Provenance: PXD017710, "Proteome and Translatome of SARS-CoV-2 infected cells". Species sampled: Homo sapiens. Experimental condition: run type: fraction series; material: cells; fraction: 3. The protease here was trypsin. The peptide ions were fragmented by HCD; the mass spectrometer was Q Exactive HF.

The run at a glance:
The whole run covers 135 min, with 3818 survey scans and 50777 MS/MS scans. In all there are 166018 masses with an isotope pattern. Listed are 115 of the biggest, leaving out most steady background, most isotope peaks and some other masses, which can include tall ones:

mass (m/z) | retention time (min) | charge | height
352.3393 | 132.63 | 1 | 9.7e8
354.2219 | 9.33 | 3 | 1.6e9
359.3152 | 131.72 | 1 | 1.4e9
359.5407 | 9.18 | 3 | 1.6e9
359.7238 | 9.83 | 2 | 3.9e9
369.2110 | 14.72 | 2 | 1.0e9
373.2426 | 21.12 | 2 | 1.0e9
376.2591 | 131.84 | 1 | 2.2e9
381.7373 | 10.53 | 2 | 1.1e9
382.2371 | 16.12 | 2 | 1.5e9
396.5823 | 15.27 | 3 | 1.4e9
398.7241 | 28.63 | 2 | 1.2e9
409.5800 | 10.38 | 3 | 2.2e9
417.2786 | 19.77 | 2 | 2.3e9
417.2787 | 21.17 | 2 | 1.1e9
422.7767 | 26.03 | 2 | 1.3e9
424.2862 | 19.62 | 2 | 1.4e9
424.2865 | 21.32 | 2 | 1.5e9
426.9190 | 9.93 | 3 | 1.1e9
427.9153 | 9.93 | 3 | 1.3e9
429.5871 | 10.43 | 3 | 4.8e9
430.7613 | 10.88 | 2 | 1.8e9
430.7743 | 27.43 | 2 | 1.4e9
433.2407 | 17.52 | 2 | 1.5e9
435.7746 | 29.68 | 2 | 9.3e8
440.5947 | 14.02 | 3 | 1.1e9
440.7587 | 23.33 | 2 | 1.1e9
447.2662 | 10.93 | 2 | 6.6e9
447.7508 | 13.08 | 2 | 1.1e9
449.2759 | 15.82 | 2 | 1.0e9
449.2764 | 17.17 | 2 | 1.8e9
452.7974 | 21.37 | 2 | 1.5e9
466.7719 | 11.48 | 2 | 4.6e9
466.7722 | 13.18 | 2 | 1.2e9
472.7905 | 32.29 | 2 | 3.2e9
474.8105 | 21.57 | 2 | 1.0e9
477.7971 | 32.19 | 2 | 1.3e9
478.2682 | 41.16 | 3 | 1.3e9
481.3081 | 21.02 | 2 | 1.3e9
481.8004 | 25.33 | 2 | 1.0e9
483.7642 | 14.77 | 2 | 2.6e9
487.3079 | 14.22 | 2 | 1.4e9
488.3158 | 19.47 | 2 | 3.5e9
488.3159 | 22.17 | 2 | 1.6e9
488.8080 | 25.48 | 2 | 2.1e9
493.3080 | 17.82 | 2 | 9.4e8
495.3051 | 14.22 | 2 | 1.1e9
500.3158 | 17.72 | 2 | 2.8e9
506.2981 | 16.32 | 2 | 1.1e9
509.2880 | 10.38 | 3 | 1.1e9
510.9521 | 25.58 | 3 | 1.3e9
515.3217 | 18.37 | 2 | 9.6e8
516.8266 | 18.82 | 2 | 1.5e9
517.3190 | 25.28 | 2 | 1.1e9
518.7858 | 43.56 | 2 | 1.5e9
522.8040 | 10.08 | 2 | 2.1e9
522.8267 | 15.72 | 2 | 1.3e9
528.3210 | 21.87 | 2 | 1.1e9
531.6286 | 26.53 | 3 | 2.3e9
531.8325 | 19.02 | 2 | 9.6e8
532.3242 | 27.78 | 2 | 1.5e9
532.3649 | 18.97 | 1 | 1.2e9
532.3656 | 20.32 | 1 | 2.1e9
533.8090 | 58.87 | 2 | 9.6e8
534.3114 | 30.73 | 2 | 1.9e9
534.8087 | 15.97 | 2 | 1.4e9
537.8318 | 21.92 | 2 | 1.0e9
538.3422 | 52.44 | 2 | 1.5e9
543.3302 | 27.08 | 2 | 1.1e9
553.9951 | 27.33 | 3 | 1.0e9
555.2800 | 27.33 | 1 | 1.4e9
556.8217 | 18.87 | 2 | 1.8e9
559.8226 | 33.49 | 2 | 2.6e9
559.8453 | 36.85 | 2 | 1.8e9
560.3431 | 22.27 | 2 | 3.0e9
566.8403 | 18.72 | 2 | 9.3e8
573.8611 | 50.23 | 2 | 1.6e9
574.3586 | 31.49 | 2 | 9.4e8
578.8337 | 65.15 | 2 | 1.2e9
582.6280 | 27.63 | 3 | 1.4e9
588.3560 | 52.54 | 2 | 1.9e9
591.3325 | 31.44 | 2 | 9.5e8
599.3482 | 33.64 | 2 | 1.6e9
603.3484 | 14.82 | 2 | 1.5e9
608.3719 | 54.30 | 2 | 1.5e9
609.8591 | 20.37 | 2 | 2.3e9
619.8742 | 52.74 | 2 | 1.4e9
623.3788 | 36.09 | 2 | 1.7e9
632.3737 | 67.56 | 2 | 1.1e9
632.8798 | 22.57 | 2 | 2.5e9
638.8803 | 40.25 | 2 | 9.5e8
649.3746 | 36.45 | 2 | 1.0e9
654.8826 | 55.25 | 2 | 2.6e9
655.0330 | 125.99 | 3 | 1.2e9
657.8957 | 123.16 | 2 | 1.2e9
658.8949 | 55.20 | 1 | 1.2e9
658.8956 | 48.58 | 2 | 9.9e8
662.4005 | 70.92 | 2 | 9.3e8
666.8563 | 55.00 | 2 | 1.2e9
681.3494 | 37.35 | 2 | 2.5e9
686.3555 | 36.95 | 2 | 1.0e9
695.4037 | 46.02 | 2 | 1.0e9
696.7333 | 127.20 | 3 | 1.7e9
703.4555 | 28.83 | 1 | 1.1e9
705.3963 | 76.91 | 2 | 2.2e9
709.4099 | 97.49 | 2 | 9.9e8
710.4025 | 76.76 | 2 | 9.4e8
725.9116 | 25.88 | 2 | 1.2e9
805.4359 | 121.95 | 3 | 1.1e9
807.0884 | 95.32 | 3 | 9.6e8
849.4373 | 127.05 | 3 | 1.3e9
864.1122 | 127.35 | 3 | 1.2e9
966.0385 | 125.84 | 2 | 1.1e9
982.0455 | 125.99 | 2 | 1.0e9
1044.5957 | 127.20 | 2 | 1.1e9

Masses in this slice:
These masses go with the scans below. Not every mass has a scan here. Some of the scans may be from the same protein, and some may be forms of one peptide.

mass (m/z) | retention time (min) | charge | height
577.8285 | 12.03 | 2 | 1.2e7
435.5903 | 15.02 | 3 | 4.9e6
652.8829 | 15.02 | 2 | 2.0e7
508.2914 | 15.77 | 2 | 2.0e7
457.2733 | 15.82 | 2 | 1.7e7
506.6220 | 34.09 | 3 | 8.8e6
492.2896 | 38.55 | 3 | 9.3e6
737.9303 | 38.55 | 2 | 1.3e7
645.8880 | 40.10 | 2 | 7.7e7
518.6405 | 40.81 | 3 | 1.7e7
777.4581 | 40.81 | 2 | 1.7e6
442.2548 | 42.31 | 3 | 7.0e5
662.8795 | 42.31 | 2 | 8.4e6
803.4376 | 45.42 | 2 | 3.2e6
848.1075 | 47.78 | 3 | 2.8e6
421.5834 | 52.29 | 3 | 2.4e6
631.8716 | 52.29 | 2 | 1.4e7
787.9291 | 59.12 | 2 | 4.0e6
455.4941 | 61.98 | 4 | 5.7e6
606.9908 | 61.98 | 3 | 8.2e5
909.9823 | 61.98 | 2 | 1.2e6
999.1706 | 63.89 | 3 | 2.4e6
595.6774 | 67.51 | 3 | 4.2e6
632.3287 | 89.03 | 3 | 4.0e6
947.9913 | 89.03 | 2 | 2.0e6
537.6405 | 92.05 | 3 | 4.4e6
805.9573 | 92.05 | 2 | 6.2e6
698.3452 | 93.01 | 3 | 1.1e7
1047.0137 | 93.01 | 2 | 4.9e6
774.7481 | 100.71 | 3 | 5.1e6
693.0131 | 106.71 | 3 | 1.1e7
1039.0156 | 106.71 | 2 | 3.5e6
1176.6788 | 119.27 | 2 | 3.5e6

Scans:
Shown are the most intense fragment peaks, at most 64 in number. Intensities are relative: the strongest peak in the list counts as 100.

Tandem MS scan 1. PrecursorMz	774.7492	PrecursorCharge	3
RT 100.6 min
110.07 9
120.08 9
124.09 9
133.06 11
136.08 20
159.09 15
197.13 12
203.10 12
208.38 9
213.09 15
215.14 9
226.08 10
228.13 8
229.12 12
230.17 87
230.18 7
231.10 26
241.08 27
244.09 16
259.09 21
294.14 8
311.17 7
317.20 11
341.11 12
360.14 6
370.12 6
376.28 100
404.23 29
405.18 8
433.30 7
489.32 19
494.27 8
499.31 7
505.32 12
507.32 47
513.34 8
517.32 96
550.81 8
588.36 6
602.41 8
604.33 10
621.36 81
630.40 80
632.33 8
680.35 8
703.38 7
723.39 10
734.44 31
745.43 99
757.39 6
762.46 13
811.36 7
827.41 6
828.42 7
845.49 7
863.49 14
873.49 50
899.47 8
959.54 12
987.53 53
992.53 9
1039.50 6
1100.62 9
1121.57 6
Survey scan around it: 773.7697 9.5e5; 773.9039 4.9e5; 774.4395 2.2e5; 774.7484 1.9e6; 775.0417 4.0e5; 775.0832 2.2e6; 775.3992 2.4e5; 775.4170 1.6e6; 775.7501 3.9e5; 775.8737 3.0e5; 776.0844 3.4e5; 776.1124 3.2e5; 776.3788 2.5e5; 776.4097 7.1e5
First choice: [TMT6plex]-SSLLDQNLTEEEINMK[TMT6plex]
How sure: high
Source protein: Dystonin (DST, Q03001)
Identified fragments: 376.28 = y1, 507.32 = y2, 621.36 = y3, 734.44 = y4, 863.49 = y5, 992.53 = y6, 1121.57 = y7, 317.20 = b1, 404.23 = b2, 517.32 = b3, 630.40 = b4, 745.43 = b5, 873.49 = b6, 987.53 = b7, 1100.62 = b8, 604.33 = y3-NH3, 499.31 = b3-H2O, 489.32 = a3, 602.41 = a4, 845.49 = a6, 959.54 = a7, 197.13 = internal LT-H2O, 203.10 = internal TE-CO, 213.09 = internal TE-H2O, 215.14 = internal LT, 228.13 = internal NL, 229.12 = internal LD, 231.10 = internal TE, 241.08 = internal EE-H2O, 244.09 = internal DQ, 259.09 = internal EE, 360.14 = internal TEE, 230.17 = tag ion

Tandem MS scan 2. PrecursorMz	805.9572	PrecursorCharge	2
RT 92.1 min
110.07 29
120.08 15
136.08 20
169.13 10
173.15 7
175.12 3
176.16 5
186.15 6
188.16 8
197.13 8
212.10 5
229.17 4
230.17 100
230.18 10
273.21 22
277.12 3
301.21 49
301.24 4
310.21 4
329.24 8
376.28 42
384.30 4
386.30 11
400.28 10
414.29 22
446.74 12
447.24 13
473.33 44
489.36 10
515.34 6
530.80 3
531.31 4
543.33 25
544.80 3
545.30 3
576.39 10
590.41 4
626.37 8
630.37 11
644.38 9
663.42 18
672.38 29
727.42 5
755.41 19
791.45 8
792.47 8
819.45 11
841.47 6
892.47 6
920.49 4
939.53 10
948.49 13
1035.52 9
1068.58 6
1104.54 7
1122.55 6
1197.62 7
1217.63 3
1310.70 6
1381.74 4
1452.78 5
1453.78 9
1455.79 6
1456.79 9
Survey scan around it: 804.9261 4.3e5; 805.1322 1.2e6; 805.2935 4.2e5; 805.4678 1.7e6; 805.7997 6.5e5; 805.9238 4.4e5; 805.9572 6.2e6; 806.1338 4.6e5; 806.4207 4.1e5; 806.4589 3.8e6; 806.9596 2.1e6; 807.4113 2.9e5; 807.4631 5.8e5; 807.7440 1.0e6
First choice: [TMT6plex]-AIEEFESSLK[TMT6plex]
How sure: high
Source protein: Dystonin (DST, Q03001)
Identified fragments: 376.28 = y1, 489.36 = y2, 576.39 = y3, 663.42 = y4, 792.47 = y5, 939.53 = y6, 1068.58 = y7, 1197.62 = y8, 1310.70 = y9, 301.21 = b1, 414.29 = b2, 543.33 = b3, 672.38 = b4, 819.45 = b5, 948.49 = b6, 1035.52 = b7, 1122.55 = b8, 1104.54 = b8-H2O, 1217.63 = b9-H2O, 273.21 = a1, 386.30 = a2, 515.34 = a3, 644.38 = a4, 791.45 = a5, 920.49 = a6, 277.12 = internal EF, 120.08 = imm. F, 230.17 = tag ion

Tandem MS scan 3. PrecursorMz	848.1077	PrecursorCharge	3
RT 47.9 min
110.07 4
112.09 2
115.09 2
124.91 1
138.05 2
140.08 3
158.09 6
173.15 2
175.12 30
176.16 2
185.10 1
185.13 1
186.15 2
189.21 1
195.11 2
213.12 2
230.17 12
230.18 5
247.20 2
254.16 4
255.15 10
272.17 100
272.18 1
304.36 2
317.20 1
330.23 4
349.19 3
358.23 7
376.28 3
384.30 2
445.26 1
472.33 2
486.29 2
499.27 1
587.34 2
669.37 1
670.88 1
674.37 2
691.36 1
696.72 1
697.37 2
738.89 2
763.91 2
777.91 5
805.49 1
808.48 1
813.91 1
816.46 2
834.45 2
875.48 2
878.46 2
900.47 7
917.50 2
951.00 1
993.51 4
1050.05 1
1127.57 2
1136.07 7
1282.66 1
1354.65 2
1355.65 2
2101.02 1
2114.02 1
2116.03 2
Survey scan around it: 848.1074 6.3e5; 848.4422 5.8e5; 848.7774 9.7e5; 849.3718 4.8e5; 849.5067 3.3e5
First choice: [TMT6plex]-QQTSSRPPASVGELSSSGLGDPR
How sure: high
Source protein: Zinc finger CCCH domain-containing protein 4 (ZC3H4, Q9UPT8)
Identified fragments: 175.12 = y1, 272.17 = y2, 358.23 = b1, 486.29 = b2, 587.34 = b3, 674.37 = b4, 917.50 = b6, 777.91 = b13++, 834.45 = b14++, 993.51 = b18++, 1050.05 = b19++, 1136.07 = b21++, 158.09 = y1-NH3, 254.16 = y2-H2O, 255.15 = y2-NH3, 900.47 = b6-NH3, 499.27 = b7-NH3++, 1127.57 = b21-NH3++, 330.23 = a1, 195.11 = internal PP, 112.09 = imm. R-NH3, 230.17 = tag ion

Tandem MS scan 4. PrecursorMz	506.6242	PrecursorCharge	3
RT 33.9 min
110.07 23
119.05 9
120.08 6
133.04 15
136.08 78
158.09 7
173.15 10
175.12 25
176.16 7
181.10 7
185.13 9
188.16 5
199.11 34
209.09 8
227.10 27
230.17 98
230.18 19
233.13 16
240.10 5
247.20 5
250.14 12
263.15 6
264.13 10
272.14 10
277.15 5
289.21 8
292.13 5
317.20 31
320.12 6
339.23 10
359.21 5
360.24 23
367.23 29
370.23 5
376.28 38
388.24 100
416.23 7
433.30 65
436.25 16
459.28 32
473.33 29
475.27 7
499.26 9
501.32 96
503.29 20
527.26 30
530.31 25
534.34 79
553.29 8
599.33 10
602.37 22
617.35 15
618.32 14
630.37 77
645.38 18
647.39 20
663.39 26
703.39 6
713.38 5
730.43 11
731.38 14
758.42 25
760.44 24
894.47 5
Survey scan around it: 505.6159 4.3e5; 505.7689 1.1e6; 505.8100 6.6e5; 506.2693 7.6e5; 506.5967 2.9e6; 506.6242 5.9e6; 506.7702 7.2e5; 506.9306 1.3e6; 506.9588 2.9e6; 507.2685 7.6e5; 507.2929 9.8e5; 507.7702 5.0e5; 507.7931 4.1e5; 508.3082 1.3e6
First choice: [TMT6plex]-SALEQPETGK[TMT6plex]
How sure: high
Source protein: Zinc finger CCCH domain-containing protein 4 (ZC3H4, Q9UPT8)
Identified fragments: 376.28 = y1, 433.30 = y2, 534.34 = y3, 663.39 = y4, 760.44 = y5, 317.20 = b1, 388.24 = b2, 501.32 = b3, 630.37 = b4, 758.42 = b5, 645.38 = y4-H2O, 370.23 = b2-H2O, 289.21 = a1, 360.24 = a2, 473.33 = a3, 602.37 = a4, 730.43 = a5, 185.13 = internal AL, 199.11 = internal PE-CO, 209.09 = internal PE-H2O, 227.10 = internal PE, 230.17 = tag ion

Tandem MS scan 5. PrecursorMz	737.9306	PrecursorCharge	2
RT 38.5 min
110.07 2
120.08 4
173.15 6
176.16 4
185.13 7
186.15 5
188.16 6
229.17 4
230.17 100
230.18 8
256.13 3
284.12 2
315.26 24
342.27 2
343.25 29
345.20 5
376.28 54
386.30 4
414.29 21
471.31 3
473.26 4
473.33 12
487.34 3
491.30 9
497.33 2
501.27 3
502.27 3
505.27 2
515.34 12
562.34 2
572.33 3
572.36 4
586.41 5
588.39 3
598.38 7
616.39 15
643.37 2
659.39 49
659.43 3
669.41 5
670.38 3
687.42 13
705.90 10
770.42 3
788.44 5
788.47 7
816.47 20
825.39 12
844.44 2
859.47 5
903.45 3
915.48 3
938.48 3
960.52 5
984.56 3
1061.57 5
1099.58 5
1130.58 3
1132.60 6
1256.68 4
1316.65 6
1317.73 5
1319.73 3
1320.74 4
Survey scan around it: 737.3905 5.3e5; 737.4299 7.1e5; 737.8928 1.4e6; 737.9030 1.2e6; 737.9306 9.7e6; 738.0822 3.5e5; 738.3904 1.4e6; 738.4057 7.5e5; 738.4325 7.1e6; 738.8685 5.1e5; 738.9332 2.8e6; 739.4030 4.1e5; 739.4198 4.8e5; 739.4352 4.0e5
First choice: [TMT6plex]-IATTAEPADK[TMT6plex]
How sure: high
Source protein: Dystonin (DST, Q03001)
Identified fragments: 376.28 = y1, 491.30 = y2, 562.34 = y3, 659.39 = y4, 788.44 = y5, 859.47 = y6, 960.52 = y7, 1061.57 = y8, 1132.60 = y9, 343.25 = b1, 414.29 = b2, 515.34 = b3, 616.39 = b4, 687.42 = b5, 816.47 = b6, 984.56 = b8, 1099.58 = b9, 770.42 = y5-H2O, 497.33 = b3-H2O, 598.38 = b4-H2O, 669.41 = b5-H2O, 315.26 = a1, 386.30 = a2, 487.34 = a3, 588.39 = a4, 659.43 = a5, 788.47 = a6, 284.12 = internal PAD, 230.17 = tag ion

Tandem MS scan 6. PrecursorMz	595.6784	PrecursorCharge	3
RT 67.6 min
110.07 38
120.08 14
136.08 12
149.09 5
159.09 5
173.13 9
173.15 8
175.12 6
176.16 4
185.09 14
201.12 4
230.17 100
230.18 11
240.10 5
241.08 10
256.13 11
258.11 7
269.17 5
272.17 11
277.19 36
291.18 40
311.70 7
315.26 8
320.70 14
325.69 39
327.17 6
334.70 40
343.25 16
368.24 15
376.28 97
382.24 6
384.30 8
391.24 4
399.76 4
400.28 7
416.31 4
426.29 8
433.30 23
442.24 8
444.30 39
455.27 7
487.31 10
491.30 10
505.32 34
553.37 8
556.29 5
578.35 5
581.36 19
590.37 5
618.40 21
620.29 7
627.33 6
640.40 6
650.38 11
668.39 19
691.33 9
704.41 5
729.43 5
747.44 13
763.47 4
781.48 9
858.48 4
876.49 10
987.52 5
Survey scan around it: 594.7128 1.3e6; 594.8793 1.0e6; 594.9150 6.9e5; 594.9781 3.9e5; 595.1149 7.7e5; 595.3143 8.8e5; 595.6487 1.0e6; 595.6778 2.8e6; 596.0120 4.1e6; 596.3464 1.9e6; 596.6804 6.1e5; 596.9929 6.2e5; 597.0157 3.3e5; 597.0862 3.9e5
First choice: [TMT6plex]-LTHSLQEELEK[TMT6plex]
How sure: high
Source protein: Dystonin (DST, Q03001)
Identified fragments: 376.28 = y1, 505.32 = y2, 618.40 = y3, 747.44 = y4, 876.49 = y5, 343.25 = b1, 444.30 = b2, 581.36 = b3, 291.18 = b3++, 668.39 = b4, 334.70 = b4++, 781.48 = b5, 391.24 = b5++, 455.27 = b6++, 487.31 = y2-H2O, 729.43 = y4-H2O, 858.48 = y5-H2O, 987.52 = y6-NH3, 426.29 = b2-H2O, 650.38 = b4-H2O, 325.69 = b4-H2O++, 763.47 = b5-H2O, 382.24 = b5-H2O++, 315.26 = a1, 416.31 = a2, 553.37 = a3, 640.40 = a4, 173.13 = internal SL-CO, 201.12 = internal SL, 240.10 = internal QE-H2O, 258.11 = internal QE, 110.07 = imm. H, 230.17 = tag ion

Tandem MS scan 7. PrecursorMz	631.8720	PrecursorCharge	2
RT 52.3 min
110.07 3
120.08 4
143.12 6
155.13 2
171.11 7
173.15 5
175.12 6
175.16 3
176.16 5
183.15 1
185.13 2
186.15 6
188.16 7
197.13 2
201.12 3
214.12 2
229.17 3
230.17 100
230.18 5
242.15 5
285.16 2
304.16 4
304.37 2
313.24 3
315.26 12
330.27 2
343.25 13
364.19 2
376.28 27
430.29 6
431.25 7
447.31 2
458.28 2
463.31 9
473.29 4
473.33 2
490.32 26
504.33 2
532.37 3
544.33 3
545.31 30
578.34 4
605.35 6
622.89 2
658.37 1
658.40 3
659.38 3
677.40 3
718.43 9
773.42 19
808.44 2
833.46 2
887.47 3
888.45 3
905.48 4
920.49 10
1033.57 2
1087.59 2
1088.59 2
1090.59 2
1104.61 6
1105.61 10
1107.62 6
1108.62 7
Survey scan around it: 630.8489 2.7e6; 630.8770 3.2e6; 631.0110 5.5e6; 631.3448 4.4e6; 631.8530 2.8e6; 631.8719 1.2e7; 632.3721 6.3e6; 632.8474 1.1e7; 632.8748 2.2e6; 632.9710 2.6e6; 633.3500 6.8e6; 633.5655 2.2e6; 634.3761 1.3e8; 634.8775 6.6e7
First choice: [TMT6plex]-LSDLDNK[TMT6plex]
How sure: high
Source protein: Dystonin (DST, Q03001)
Identified fragments: 376.28 = y1, 490.32 = y2, 605.35 = y3, 718.43 = y4, 833.46 = y5, 920.49 = y6, 343.25 = b1, 430.29 = b2, 545.31 = b3, 658.40 = b4, 773.42 = b5, 887.47 = b6, 473.29 = y2-NH3, 315.26 = a1, 230.17 = tag ion

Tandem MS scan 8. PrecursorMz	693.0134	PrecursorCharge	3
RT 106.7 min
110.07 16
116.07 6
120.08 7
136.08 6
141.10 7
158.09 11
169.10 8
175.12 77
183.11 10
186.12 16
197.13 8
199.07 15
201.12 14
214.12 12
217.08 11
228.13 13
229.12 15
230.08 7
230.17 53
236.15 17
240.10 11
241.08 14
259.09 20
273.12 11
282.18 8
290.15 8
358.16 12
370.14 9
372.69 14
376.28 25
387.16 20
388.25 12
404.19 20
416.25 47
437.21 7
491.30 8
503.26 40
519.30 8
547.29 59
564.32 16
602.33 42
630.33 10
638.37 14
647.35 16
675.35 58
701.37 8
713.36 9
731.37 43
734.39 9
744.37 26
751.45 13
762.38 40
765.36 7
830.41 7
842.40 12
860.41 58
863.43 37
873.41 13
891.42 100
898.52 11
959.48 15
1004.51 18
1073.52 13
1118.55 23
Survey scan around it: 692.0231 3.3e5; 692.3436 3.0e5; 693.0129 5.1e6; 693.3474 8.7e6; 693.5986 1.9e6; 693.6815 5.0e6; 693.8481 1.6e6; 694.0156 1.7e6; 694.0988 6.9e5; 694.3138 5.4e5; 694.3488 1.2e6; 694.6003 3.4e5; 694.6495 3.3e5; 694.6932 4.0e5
First choice: [TMT6plex]-WMQSELNVEEVVNDR
How sure: high
Source protein: Protein MIX23 (MIX23, Q4VC31)
Identified fragments: 175.12 = y1, 290.15 = y2, 404.19 = y3, 503.26 = y4, 602.33 = y5, 731.37 = y6, 860.41 = y7, 959.48 = y8, 1073.52 = y9, 416.25 = b1, 547.29 = b2, 675.35 = b3, 762.38 = b4, 891.42 = b5, 1004.51 = b6, 1118.55 = b7, 158.09 = y1-NH3, 273.12 = y2-NH3, 387.16 = y3-NH3, 713.36 = y6-H2O, 842.40 = y7-H2O, 744.37 = b4-H2O, 873.41 = b5-H2O, 388.25 = a1, 519.30 = a2, 647.35 = a3, 734.39 = a4, 863.43 = a5, 186.12 = internal NV-CO, 199.07 = internal SE-H2O, 201.12 = internal VE-CO, 214.12 = internal NV, 217.08 = internal SE, 228.13 = internal LN, 229.12 = internal VE, 230.08 = internal ND, 241.08 = internal EE-H2O, 259.09 = internal EE, 358.16 = internal VEE, 230.17 = tag ion

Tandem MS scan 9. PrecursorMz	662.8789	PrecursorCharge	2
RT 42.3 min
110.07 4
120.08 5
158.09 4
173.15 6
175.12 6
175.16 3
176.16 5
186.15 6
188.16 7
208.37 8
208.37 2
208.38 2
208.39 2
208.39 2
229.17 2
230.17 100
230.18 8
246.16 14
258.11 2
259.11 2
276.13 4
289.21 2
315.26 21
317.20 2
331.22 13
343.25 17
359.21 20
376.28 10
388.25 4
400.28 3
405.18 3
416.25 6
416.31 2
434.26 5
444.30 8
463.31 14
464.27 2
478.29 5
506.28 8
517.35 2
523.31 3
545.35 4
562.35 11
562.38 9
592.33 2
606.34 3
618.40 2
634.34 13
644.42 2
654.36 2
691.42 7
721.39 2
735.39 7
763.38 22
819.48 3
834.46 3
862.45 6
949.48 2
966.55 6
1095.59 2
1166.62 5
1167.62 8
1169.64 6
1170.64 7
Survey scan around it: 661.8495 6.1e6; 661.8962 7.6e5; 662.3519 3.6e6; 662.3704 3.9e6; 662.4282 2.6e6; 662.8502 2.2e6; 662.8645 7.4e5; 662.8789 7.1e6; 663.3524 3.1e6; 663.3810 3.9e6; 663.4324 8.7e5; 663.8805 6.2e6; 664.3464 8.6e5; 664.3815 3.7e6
First choice: [TMT6plex]-EFQEVSK[TMT6plex]
How sure: high
Source protein: Dystonin (DST, Q03001)
Identified fragments: 376.28 = y1, 463.31 = y2, 562.38 = y3, 691.42 = y4, 819.48 = y5, 966.55 = y6, 359.21 = b1, 506.28 = b2, 634.34 = b3, 763.38 = b4, 862.45 = b5, 949.48 = b6, 545.35 = y3-NH3, 331.22 = a1, 478.29 = a2, 606.34 = a3, 735.39 = a4, 834.46 = a5, 654.36 = parent-NH3++, 405.18 = internal FQE, 120.08 = imm. F, 230.17 = tag ion

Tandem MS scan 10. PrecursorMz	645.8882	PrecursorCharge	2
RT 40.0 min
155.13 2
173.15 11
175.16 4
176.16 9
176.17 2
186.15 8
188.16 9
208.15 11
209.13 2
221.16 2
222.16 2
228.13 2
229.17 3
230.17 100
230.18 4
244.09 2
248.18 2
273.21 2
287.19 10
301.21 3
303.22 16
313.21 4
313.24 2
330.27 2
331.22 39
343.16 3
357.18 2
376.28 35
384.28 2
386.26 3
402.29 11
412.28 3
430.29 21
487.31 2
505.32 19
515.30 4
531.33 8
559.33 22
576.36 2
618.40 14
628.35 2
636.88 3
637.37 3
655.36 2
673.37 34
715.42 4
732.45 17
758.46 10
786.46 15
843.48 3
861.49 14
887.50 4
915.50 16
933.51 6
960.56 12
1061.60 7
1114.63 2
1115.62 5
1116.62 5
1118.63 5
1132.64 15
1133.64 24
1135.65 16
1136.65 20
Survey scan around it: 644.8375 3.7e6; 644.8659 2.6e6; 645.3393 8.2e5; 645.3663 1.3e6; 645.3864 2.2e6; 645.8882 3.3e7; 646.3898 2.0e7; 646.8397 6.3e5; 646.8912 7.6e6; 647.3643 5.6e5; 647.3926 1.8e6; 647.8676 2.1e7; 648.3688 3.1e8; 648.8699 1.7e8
First choice: [TMT6plex]-TVENLEK[TMT6plex]
How sure: high
Source protein: Cytosolic purine 5'-nucleotidase (NT5C2, P49902)
Identified fragments: 376.28 = y1, 505.32 = y2, 618.40 = y3, 732.45 = y4, 861.49 = y5, 960.56 = y6, 331.22 = b1, 430.29 = b2, 559.33 = b3, 673.37 = b4, 786.46 = b5, 915.50 = b6, 487.31 = y2-H2O, 715.42 = y4-NH3, 843.48 = y5-H2O, 412.28 = b2-H2O, 655.36 = b4-H2O, 303.22 = a1, 402.29 = a2, 531.33 = a3, 758.46 = a5, 887.50 = a6, 636.88 = parent-H2O++, 637.37 = parent-NH3++, 228.13 = internal NL, 244.09 = internal EN, 343.16 = internal VEN, 357.18 = internal ENL, 230.17 = tag ion

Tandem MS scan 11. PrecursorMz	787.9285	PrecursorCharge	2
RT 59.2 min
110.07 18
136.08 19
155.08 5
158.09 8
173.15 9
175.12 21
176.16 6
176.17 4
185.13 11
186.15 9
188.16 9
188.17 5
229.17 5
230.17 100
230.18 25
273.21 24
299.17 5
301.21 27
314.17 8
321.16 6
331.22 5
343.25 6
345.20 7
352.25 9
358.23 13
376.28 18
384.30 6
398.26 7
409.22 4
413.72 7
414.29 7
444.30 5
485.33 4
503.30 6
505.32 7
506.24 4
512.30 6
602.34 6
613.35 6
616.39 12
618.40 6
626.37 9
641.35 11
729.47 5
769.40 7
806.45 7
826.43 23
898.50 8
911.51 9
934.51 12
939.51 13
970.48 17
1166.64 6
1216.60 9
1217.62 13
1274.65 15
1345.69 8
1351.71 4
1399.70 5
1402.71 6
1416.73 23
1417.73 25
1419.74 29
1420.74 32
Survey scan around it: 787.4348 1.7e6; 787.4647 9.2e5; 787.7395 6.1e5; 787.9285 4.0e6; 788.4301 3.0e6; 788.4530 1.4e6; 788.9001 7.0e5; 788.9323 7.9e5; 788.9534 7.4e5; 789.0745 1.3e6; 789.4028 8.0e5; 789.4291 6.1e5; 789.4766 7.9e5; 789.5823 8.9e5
First choice: [TMT6plex]-AGPGEQGLLNAYR
How sure: high
Source protein: FERM domain-containing protein 8 (FRMD8, Q9BZ67)
Identified fragments: 175.12 = y1, 409.22 = y3, 806.45 = y7, 934.51 = y8, 1217.62 = y11, 1274.65 = y12, 301.21 = b1, 358.23 = b2, 512.30 = b4, 641.35 = b5, 769.40 = b6, 826.43 = b7, 939.51 = b8, 1166.64 = b10, 158.09 = y1-NH3, 321.16 = y2-NH3, 506.24 = y4-NH3, 273.21 = a1, 613.35 = a5, 911.51 = a8, 299.17 = internal QGL, 136.08 = imm. Y, 230.17 = tag ion

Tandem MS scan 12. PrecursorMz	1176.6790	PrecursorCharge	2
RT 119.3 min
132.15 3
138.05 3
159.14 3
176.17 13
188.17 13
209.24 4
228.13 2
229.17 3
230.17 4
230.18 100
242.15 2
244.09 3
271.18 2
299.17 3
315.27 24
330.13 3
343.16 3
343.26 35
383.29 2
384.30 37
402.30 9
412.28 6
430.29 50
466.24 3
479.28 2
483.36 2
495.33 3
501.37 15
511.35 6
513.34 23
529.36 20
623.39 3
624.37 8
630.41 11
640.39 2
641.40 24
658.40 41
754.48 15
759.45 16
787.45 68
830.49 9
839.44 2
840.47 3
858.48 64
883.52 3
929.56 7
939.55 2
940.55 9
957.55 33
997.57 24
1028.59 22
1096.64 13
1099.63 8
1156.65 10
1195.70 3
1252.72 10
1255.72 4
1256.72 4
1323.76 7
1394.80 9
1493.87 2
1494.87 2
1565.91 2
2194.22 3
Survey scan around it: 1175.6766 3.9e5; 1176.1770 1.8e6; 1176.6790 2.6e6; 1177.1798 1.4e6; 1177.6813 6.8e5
First choice: unassigned

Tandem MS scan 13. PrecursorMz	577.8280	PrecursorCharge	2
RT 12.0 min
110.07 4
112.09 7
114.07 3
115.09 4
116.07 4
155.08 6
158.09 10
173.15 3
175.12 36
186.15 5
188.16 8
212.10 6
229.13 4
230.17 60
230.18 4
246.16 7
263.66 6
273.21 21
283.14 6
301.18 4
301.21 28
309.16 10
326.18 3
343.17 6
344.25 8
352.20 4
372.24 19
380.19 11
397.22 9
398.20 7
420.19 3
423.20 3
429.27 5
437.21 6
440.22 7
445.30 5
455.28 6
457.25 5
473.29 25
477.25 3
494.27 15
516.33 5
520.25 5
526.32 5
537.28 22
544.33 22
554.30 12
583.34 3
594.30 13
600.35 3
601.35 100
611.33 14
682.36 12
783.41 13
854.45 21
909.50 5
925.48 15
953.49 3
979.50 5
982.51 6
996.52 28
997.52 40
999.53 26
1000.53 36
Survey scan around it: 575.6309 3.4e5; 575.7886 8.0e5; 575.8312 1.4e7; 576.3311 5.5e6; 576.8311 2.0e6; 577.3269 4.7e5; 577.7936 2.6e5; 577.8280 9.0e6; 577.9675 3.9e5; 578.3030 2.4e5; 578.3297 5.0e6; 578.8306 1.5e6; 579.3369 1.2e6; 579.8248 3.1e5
First choice: [TMT6plex]-AATAGPPNAR
How sure: high
Source protein: Zinc finger CCCH domain-containing protein 4 (ZC3H4, Q9UPT8)
Identified fragments: 175.12 = y1, 246.16 = y2, 457.25 = y4, 554.30 = y5, 611.33 = y6, 682.36 = y7, 783.41 = y8, 854.45 = y9, 301.21 = b1, 372.24 = b2, 473.29 = b3, 544.33 = b4, 601.35 = b5, 909.50 = b8, 158.09 = y1-NH3, 229.13 = y2-NH3, 343.17 = y3-NH3, 440.22 = y4-NH3, 537.28 = y5-NH3, 594.30 = y6-NH3, 455.28 = b3-H2O, 526.32 = b4-H2O, 583.34 = b5-H2O, 273.21 = a1, 344.25 = a2, 445.30 = a3, 516.33 = a4, 155.08 = internal GP, 212.10 = internal PN, 283.14 = internal PNA, 309.16 = internal PPN, 380.19 = internal PPNA, 112.09 = imm. R-NH3, 230.17 = tag ion

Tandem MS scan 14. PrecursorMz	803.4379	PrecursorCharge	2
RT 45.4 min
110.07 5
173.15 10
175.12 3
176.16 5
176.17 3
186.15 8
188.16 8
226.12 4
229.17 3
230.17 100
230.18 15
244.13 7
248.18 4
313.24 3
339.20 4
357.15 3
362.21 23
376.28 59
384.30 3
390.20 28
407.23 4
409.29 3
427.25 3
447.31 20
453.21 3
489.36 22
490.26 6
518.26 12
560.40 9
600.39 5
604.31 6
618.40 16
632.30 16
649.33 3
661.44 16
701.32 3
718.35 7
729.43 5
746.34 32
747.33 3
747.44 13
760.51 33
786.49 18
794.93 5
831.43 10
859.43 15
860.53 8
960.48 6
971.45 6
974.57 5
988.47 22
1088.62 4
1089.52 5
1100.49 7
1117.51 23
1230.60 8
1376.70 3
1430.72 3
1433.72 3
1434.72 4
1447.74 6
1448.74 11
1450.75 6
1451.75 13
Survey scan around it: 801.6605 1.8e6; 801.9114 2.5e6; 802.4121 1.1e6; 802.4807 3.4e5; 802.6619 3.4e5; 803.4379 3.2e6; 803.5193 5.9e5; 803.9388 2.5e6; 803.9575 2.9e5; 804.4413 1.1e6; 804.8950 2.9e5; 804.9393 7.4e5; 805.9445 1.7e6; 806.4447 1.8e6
First choice: [TMT6plex]-C[Carbamidomethyl]QNNLEEIK[TMT6plex]
How sure: high
Source protein: Dystonin (DST, Q03001)
Identified fragments: 376.28 = y1, 489.36 = y2, 618.40 = y3, 747.44 = y4, 860.53 = y5, 974.57 = y6, 1088.62 = y7, 390.20 = b1, 518.26 = b2, 632.30 = b3, 746.34 = b4, 859.43 = b5, 988.47 = b6, 1117.51 = b7, 1230.60 = b8, 600.39 = y3-H2O, 729.43 = y4-H2O, 971.45 = b6-NH3, 1100.49 = b7-NH3, 362.21 = a1, 490.26 = a2, 604.31 = a3, 718.35 = a4, 831.43 = a5, 960.48 = a6, 1089.52 = a7, 794.93 = parent-NH3++, 357.15 = internal QNN, 230.17 = tag ion

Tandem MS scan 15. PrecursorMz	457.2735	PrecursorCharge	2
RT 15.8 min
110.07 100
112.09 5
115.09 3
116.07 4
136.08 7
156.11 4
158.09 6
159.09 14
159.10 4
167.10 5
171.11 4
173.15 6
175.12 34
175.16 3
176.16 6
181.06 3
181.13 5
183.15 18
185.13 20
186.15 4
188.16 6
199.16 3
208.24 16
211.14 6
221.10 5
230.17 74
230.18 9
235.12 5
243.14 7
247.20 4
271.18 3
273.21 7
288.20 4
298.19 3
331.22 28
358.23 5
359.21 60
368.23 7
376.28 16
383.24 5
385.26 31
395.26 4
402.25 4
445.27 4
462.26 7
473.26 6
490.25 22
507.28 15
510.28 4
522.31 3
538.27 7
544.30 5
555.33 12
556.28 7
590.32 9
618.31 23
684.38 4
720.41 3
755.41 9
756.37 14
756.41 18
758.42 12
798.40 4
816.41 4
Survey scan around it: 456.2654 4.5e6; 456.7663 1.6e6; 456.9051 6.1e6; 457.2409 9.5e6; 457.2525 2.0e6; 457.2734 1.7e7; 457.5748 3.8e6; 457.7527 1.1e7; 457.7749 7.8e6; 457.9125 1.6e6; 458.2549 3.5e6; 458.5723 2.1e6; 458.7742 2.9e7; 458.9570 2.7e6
First choice: none found

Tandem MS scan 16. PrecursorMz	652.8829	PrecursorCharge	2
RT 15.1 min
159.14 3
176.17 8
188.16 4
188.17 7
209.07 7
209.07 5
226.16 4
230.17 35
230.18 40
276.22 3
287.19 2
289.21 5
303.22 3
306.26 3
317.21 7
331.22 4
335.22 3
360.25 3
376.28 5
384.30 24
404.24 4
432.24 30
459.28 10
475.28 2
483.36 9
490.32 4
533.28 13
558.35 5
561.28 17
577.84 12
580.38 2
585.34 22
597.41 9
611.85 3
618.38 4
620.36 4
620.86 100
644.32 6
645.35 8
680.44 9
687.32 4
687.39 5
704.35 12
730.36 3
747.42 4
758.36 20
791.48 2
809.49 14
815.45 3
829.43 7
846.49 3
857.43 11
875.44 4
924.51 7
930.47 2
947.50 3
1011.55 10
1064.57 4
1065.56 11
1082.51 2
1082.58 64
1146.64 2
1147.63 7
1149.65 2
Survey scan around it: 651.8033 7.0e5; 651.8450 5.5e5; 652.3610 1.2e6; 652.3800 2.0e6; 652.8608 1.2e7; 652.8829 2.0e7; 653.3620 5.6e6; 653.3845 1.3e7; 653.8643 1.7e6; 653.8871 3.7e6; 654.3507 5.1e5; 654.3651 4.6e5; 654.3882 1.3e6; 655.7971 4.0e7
First choice: [TMT6plex]-TQVEQNK[TMT6plex]
How sure: fairly high
Source protein: Dystonin (DST, Q03001)
Identified fragments: 376.28 = y1, 490.32 = y2, 618.38 = y3, 747.42 = y4, 846.49 = y5, 331.22 = b1, 459.28 = b2, 558.35 = b3, 687.39 = b4, 815.45 = b5, 303.22 = a1, 230.17 = tag ion

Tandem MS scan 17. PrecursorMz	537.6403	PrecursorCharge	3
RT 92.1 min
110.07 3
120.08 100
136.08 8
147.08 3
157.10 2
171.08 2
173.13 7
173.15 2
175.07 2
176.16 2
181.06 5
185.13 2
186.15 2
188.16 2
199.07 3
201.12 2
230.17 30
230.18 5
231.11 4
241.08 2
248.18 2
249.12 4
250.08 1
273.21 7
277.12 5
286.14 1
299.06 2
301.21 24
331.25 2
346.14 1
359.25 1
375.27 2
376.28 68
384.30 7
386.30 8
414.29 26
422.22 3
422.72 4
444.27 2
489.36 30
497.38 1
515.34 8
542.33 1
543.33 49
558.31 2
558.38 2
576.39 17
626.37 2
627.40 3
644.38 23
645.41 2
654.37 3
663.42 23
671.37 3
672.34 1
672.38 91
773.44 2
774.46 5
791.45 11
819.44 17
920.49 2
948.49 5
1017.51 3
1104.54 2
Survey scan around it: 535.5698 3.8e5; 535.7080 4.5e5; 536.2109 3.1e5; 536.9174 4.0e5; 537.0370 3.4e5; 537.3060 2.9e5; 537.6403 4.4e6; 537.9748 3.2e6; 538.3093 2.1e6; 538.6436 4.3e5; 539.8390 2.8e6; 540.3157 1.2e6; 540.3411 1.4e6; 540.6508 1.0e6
The same neutral mass as scan 2, at another charge and at about the same time. The peaks in common include that scan's b3, b4, b5, b6, y1, y2, y3 and y4.
First choice: [TMT6plex]-AIEEFESSLK[TMT6plex]
How sure: high
Source protein: Dystonin (DST, Q03001)
Identified fragments: 376.28 = y1, 489.36 = y2, 576.39 = y3, 663.42 = y4, 301.21 = b1, 414.29 = b2, 543.33 = b3, 672.38 = b4, 819.44 = b5, 948.49 = b6, 359.25 = y1-NH3, 558.38 = y3-H2O, 645.41 = y4-H2O, 774.46 = y5-H2O, 654.37 = b4-H2O, 1017.51 = b7-H2O, 1104.54 = b8-H2O, 273.21 = a1, 386.30 = a2, 515.34 = a3, 644.38 = a4, 791.45 = a5, 920.49 = a6, 147.08 = internal SS-CO, 173.13 = internal SL-CO, 175.07 = internal SS, 201.12 = internal SL, 249.12 = internal EF-CO, 277.12 = internal EF, 120.08 = imm. F, 230.17 = tag ion

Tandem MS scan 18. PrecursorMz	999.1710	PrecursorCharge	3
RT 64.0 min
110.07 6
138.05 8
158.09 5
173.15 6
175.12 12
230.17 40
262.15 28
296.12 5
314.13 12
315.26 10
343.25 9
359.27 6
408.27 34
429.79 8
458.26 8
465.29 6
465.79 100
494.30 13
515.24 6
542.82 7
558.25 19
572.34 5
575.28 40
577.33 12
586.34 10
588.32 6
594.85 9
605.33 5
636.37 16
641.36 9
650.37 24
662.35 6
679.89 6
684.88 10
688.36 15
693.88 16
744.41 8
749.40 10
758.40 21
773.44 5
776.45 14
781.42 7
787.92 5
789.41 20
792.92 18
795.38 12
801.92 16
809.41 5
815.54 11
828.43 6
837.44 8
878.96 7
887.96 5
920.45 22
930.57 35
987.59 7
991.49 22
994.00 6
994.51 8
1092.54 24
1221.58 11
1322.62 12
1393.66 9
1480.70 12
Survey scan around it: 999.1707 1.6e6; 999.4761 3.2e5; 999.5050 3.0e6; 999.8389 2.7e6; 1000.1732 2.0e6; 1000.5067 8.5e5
First choice: [TMT6plex]-IK[TMT6plex]DDGPSQSESATETAMTLPSESR
How sure: high
Source protein: Leucine-rich repeat-containing protein 40 (LRRC40, Q9H9A6)
Identified fragments: 175.12 = y1, 262.15 = y2, 575.28 = y5, 688.36 = y6, 789.41 = y7, 920.45 = y8, 991.49 = y9, 1092.54 = y10, 1221.58 = y11, 1322.62 = y12, 1393.66 = y13, 1480.70 = y14, 343.25 = b1, 815.54 = b3, 408.27 = b3++, 930.57 = b4, 465.79 = b4++, 987.59 = b5, 494.30 = b5++, 542.82 = b6++, 586.34 = b7++, 650.37 = b8++, 693.88 = b9++, 758.40 = b10++, 801.92 = b11++, 837.44 = b12++, 887.96 = b13++, 158.09 = y1-NH3, 558.25 = y5-NH3, 577.33 = b7-H2O++, 641.36 = b8-H2O++, 684.88 = b9-H2O++, 749.40 = b10-H2O++, 792.92 = b11-H2O++, 828.43 = b12-H2O++, 878.96 = b13-H2O++, 994.00 = b15-H2O++, 315.26 = a1, 296.12 = internal PSE-H2O, 314.13 = internal PSE, 588.32 = internal K[TMT6plex]DD, 230.17 = tag ion, 994.51 = b15-H2O++ isotope

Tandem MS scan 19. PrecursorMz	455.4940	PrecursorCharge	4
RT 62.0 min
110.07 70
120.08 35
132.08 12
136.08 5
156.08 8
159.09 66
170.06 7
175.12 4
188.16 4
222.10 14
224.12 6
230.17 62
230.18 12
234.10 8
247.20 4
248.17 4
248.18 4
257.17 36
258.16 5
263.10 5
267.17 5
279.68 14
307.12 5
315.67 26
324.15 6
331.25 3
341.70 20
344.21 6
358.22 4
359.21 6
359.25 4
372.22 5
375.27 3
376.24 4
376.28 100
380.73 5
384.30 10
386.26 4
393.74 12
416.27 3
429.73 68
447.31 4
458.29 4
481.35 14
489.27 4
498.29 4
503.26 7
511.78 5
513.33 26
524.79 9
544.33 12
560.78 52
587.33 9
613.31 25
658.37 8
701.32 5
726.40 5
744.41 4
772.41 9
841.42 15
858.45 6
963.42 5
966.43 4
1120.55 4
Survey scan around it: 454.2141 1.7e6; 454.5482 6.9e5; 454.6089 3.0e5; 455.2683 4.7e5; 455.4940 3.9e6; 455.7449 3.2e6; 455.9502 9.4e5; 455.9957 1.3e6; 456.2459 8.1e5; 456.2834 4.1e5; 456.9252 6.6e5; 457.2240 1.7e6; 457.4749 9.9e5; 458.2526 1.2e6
First choice: [TMT6plex]-ERDLDFDWHK[TMT6plex]
How sure: high
Source protein: Dystonin (DST, Q03001)
Identified fragments: 376.28 = y1, 513.33 = y2, 257.17 = y2++, 359.21 = b1, 258.16 = b2++, 315.67 = b3++, 372.22 = b4++, 858.45 = b5, 429.73 = b5++, 503.26 = b6++, 1120.55 = b7, 560.78 = b7++, 359.25 = y1-NH3, 341.70 = y3-NH3++, 498.29 = b2-NH3, 613.31 = b3-NH3, 726.40 = b4-NH3, 841.42 = b5-NH3, 263.10 = internal DF, 324.15 = internal WH, 110.07 = imm. H, 120.08 = imm. F, 159.09 = imm. W, 230.17 = tag ion

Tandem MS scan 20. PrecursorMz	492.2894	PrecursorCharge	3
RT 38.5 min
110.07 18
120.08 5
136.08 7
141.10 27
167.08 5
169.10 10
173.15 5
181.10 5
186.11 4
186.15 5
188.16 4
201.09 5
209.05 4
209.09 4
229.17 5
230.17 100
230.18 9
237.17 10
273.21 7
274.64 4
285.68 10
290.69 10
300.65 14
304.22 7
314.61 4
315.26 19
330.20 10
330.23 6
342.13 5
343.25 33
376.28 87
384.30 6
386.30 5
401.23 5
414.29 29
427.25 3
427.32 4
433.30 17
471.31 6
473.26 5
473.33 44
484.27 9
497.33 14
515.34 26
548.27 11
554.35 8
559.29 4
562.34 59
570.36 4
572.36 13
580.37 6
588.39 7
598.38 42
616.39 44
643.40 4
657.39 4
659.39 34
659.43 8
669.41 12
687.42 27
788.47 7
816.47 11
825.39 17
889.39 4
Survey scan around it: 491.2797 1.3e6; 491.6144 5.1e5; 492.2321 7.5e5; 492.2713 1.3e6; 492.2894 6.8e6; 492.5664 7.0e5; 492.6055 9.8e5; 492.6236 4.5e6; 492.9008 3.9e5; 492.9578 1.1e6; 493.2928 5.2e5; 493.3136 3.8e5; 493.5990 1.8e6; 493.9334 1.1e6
Same neutral mass as scan 5, at another charge and at about the same time. Recurring here: scan 5's b2, b3, b4, b5, b6, y1, y3 and y4.
First choice: [TMT6plex]-IATTAEPADK[TMT6plex]
How sure: high
Source protein: Dystonin (DST, Q03001)
Identified fragments: 376.28 = y1, 562.34 = y3, 659.39 = y4, 330.20 = y4++, 343.25 = b1, 414.29 = b2, 515.34 = b3, 616.39 = b4, 687.42 = b5, 816.47 = b6, 497.33 = b3-H2O, 598.38 = b4-H2O, 669.41 = b5-H2O, 315.26 = a1, 386.30 = a2, 588.39 = a4, 659.43 = a5, 788.47 = a6, 141.10 = internal PA-CO, 169.10 = internal PA, 201.09 = internal AE, 230.17 = tag ion

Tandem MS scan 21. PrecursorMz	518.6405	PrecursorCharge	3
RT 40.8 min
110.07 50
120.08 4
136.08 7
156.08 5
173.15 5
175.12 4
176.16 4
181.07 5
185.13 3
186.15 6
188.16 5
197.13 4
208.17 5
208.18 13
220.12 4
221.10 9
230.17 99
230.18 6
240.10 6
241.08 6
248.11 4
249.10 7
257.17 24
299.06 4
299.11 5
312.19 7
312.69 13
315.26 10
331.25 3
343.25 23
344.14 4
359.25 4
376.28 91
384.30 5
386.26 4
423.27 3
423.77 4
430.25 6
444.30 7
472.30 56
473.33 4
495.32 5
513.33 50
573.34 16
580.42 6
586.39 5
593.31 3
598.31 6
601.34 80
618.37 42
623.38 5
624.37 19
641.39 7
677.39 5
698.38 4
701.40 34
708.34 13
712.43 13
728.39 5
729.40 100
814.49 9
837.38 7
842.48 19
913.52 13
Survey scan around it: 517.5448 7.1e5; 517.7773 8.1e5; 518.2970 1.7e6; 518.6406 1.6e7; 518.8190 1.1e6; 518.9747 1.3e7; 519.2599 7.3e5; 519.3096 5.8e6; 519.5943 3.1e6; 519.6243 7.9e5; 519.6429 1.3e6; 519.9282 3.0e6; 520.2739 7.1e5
First choice: [TMT6plex]-LEEQIAQHK[TMT6plex]
How sure: high
Source protein: Dystonin (DST, Q03001)
Identified fragments: 376.28 = y1, 513.33 = y2, 257.17 = y2++, 641.39 = y3, 712.43 = y4, 343.25 = b1, 472.30 = b2, 601.34 = b3, 729.40 = b4, 842.48 = b5, 913.52 = b6, 359.25 = y1-NH3, 495.32 = y2-H2O, 623.38 = y3-H2O, 624.37 = y3-NH3, 312.69 = y3-NH3++, 315.26 = a1, 444.30 = a2, 573.34 = a3, 701.40 = a4, 814.49 = a5, 185.13 = internal IA, 110.07 = imm. H, 230.17 = tag ion

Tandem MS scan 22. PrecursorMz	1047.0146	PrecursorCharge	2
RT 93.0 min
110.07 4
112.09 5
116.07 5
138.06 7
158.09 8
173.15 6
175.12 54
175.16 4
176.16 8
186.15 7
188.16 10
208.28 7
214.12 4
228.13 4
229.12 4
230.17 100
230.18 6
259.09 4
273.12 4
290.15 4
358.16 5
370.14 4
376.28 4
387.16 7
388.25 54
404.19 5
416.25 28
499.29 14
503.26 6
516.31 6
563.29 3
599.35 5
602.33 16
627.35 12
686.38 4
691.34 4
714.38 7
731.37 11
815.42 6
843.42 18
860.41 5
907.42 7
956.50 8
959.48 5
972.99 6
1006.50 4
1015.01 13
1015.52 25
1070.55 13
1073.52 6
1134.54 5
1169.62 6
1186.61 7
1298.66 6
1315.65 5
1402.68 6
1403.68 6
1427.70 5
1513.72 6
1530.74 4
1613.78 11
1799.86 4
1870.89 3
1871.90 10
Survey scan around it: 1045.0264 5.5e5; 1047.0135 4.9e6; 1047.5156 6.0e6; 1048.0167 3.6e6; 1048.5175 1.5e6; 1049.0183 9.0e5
Compared with scan 8, this peptide measures about 16.00 Da heavier. The peaks in common include that scan's y2, y3, y4, y5, y6, y7, y8 and y9. Shifted by that mass: scan 8's b2 to 563.29, b3 to 691.34, b5 to 907.42, b7 to 1134.54.
First choice: [TMT6plex]-WM[Oxidation]QSELNVEEVVNDR
How sure: high
Source protein: Protein MIX23 (MIX23, Q4VC31)
Identified fragments: 175.12 = y1, 290.15 = y2, 404.19 = y3, 503.26 = y4, 602.33 = y5, 731.37 = y6, 860.41 = y7, 959.48 = y8, 1073.52 = y9, 1186.61 = y10, 1315.65 = y11, 1402.68 = y12, 1530.74 = y13, 416.25 = b1, 563.29 = b2, 691.34 = b3, 907.42 = b5, 1134.54 = b7, 158.09 = y1-NH3, 273.12 = y2-NH3, 387.16 = y3-NH3, 1513.72 = y13-NH3, 1613.78 = y14-CH4SO, 499.29 = b2-CH4SO, 627.35 = b3-CH4SO, 714.38 = b4-CH4SO, 843.42 = b5-CH4SO, 956.50 = b6-CH4SO, 1070.55 = b7-CH4SO, 1169.62 = b8-CH4SO, 1298.66 = b9-CH4SO, 1427.70 = b10-CH4SO, 388.25 = a1, 1015.01 = parent-CH4SO++, 214.12 = internal NV, 228.13 = internal LN, 229.12 = internal VE, 259.09 = internal EE, 358.16 = internal VEE, 112.09 = imm. R-NH3, 230.17 = tag ion, 1015.52 = parent-CH4SO++ isotope, 1403.68 = y12 isotope

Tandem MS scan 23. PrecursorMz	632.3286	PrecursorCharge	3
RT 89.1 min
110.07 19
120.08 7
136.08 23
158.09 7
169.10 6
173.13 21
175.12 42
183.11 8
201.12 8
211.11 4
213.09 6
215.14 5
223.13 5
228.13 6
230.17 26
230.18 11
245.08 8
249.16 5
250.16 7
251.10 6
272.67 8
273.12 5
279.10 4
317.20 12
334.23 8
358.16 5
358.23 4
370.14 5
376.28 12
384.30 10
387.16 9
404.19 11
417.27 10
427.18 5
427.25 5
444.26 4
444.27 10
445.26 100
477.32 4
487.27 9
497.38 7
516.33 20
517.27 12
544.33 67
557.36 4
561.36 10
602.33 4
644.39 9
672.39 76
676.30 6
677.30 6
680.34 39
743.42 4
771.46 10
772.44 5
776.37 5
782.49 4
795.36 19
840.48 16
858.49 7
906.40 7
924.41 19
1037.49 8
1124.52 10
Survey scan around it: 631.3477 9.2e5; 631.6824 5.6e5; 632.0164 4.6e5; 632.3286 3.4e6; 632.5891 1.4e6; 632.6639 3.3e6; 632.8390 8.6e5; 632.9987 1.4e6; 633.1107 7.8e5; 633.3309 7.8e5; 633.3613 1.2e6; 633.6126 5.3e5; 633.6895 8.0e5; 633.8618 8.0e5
First choice: [TMT6plex]-SQVQVSLEDYINDR
How sure: high
Source protein: Hepatocyte nuclear factor 4-alpha (HNF4A, P41235)
Identified fragments: 175.12 = y1, 404.19 = y3, 517.27 = y4, 680.34 = y5, 795.36 = y6, 924.41 = y7, 1037.49 = y8, 1124.52 = y9, 317.20 = b1, 445.26 = b2, 544.33 = b3, 672.39 = b4, 771.46 = b5, 858.49 = b6, 158.09 = y1-NH3, 273.12 = y2-NH3, 387.16 = y3-NH3, 906.40 = y7-H2O, 427.25 = b2-H2O, 840.48 = b6-H2O, 417.27 = a2, 516.33 = a3, 644.39 = a4, 173.13 = internal SL-CO, 183.11 = internal SL-H2O, 201.12 = internal SL, 228.13 = internal QV, 245.08 = internal ED, 251.10 = internal DY-CO, 279.10 = internal DY, 358.16 = internal LED, 136.08 = imm. Y, 230.17 = tag ion

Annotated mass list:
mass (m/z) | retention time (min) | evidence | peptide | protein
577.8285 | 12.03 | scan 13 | [TMT6plex]-AATAGPPNAR | ZC3H4
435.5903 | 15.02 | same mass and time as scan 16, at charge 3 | [TMT6plex]-TQVEQNK[TMT6plex] | DST
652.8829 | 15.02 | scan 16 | [TMT6plex]-TQVEQNK[TMT6plex] | DST
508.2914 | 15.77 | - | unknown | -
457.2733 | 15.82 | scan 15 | unknown | -
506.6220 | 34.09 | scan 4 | [TMT6plex]-SALEQPETGK[TMT6plex] | ZC3H4
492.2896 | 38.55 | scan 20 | [TMT6plex]-IATTAEPADK[TMT6plex] | DST
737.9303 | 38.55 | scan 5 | [TMT6plex]-IATTAEPADK[TMT6plex] | DST
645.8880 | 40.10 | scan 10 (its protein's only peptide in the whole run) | [TMT6plex]-TVENLEK[TMT6plex] | NT5C2 (rests on one peptide)
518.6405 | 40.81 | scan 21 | [TMT6plex]-LEEQIAQHK[TMT6plex] | DST
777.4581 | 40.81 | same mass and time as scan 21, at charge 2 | [TMT6plex]-LEEQIAQHK[TMT6plex] | DST
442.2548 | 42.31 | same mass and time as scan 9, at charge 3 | [TMT6plex]-EFQEVSK[TMT6plex] | DST
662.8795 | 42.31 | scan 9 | [TMT6plex]-EFQEVSK[TMT6plex] | DST
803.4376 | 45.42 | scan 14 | [TMT6plex]-C[Carbamidomethyl]QNNLEEIK[TMT6plex] | DST
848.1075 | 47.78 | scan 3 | [TMT6plex]-QQTSSRPPASVGELSSSGLGDPR | ZC3H4
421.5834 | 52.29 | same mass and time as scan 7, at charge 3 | [TMT6plex]-LSDLDNK[TMT6plex] | DST
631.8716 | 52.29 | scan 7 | [TMT6plex]-LSDLDNK[TMT6plex] | DST
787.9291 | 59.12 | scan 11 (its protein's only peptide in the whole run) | [TMT6plex]-AGPGEQGLLNAYR | FRMD8 (rests on one peptide)
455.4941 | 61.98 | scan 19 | [TMT6plex]-ERDLDFDWHK[TMT6plex] | DST
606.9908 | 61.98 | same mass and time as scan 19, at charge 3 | [TMT6plex]-ERDLDFDWHK[TMT6plex] | DST
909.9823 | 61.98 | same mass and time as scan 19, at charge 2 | [TMT6plex]-ERDLDFDWHK[TMT6plex] | DST
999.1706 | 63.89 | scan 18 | [TMT6plex]-IK[TMT6plex]DDGPSQSESATETAMTLPSESR | LRRC40
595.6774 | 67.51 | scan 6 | [TMT6plex]-LTHSLQEELEK[TMT6plex] | DST
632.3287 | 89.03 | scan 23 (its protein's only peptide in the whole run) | [TMT6plex]-SQVQVSLEDYINDR | HNF4A (rests on one peptide)
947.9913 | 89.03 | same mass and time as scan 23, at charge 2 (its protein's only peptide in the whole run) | [TMT6plex]-SQVQVSLEDYINDR | HNF4A (rests on one peptide)
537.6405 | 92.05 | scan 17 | [TMT6plex]-AIEEFESSLK[TMT6plex] | DST
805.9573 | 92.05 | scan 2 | [TMT6plex]-AIEEFESSLK[TMT6plex] | DST
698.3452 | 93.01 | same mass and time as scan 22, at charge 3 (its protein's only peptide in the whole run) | [TMT6plex]-WM[Oxidation]QSELNVEEVVNDR | MIX23 (rests on one peptide)
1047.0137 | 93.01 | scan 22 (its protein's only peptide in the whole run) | [TMT6plex]-WM[Oxidation]QSELNVEEVVNDR | MIX23 (rests on one peptide)
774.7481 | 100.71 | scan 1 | [TMT6plex]-SSLLDQNLTEEEINMK[TMT6plex] | DST
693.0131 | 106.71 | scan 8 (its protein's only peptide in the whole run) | [TMT6plex]-WMQSELNVEEVVNDR | MIX23 (rests on one peptide)
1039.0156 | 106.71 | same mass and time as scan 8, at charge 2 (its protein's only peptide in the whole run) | [TMT6plex]-WMQSELNVEEVVNDR | MIX23 (rests on one peptide)
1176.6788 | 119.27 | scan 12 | unknown | -

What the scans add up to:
- Scans 1, 2, 5, 6, 7, 9, 14, 16, 17, 19, 20 and 21: 10 peptides of Dystonin (DST, Q03001). These scans cover residues 591-606, 647-656, 1252-1261, 3917-3927, 4553-4559, 4752-4758, 4974-4982, 5066-5072, 5459-5468 and 5537-5545 of its 7570 residues.
- Scans 3, 4 and 13: 3 peptides of Zinc finger CCCH domain-containing protein 4 (ZC3H4, Q9UPT8). These scans cover residues 826-848, 1015-1024 and 1194-1203 of its 1303 residues.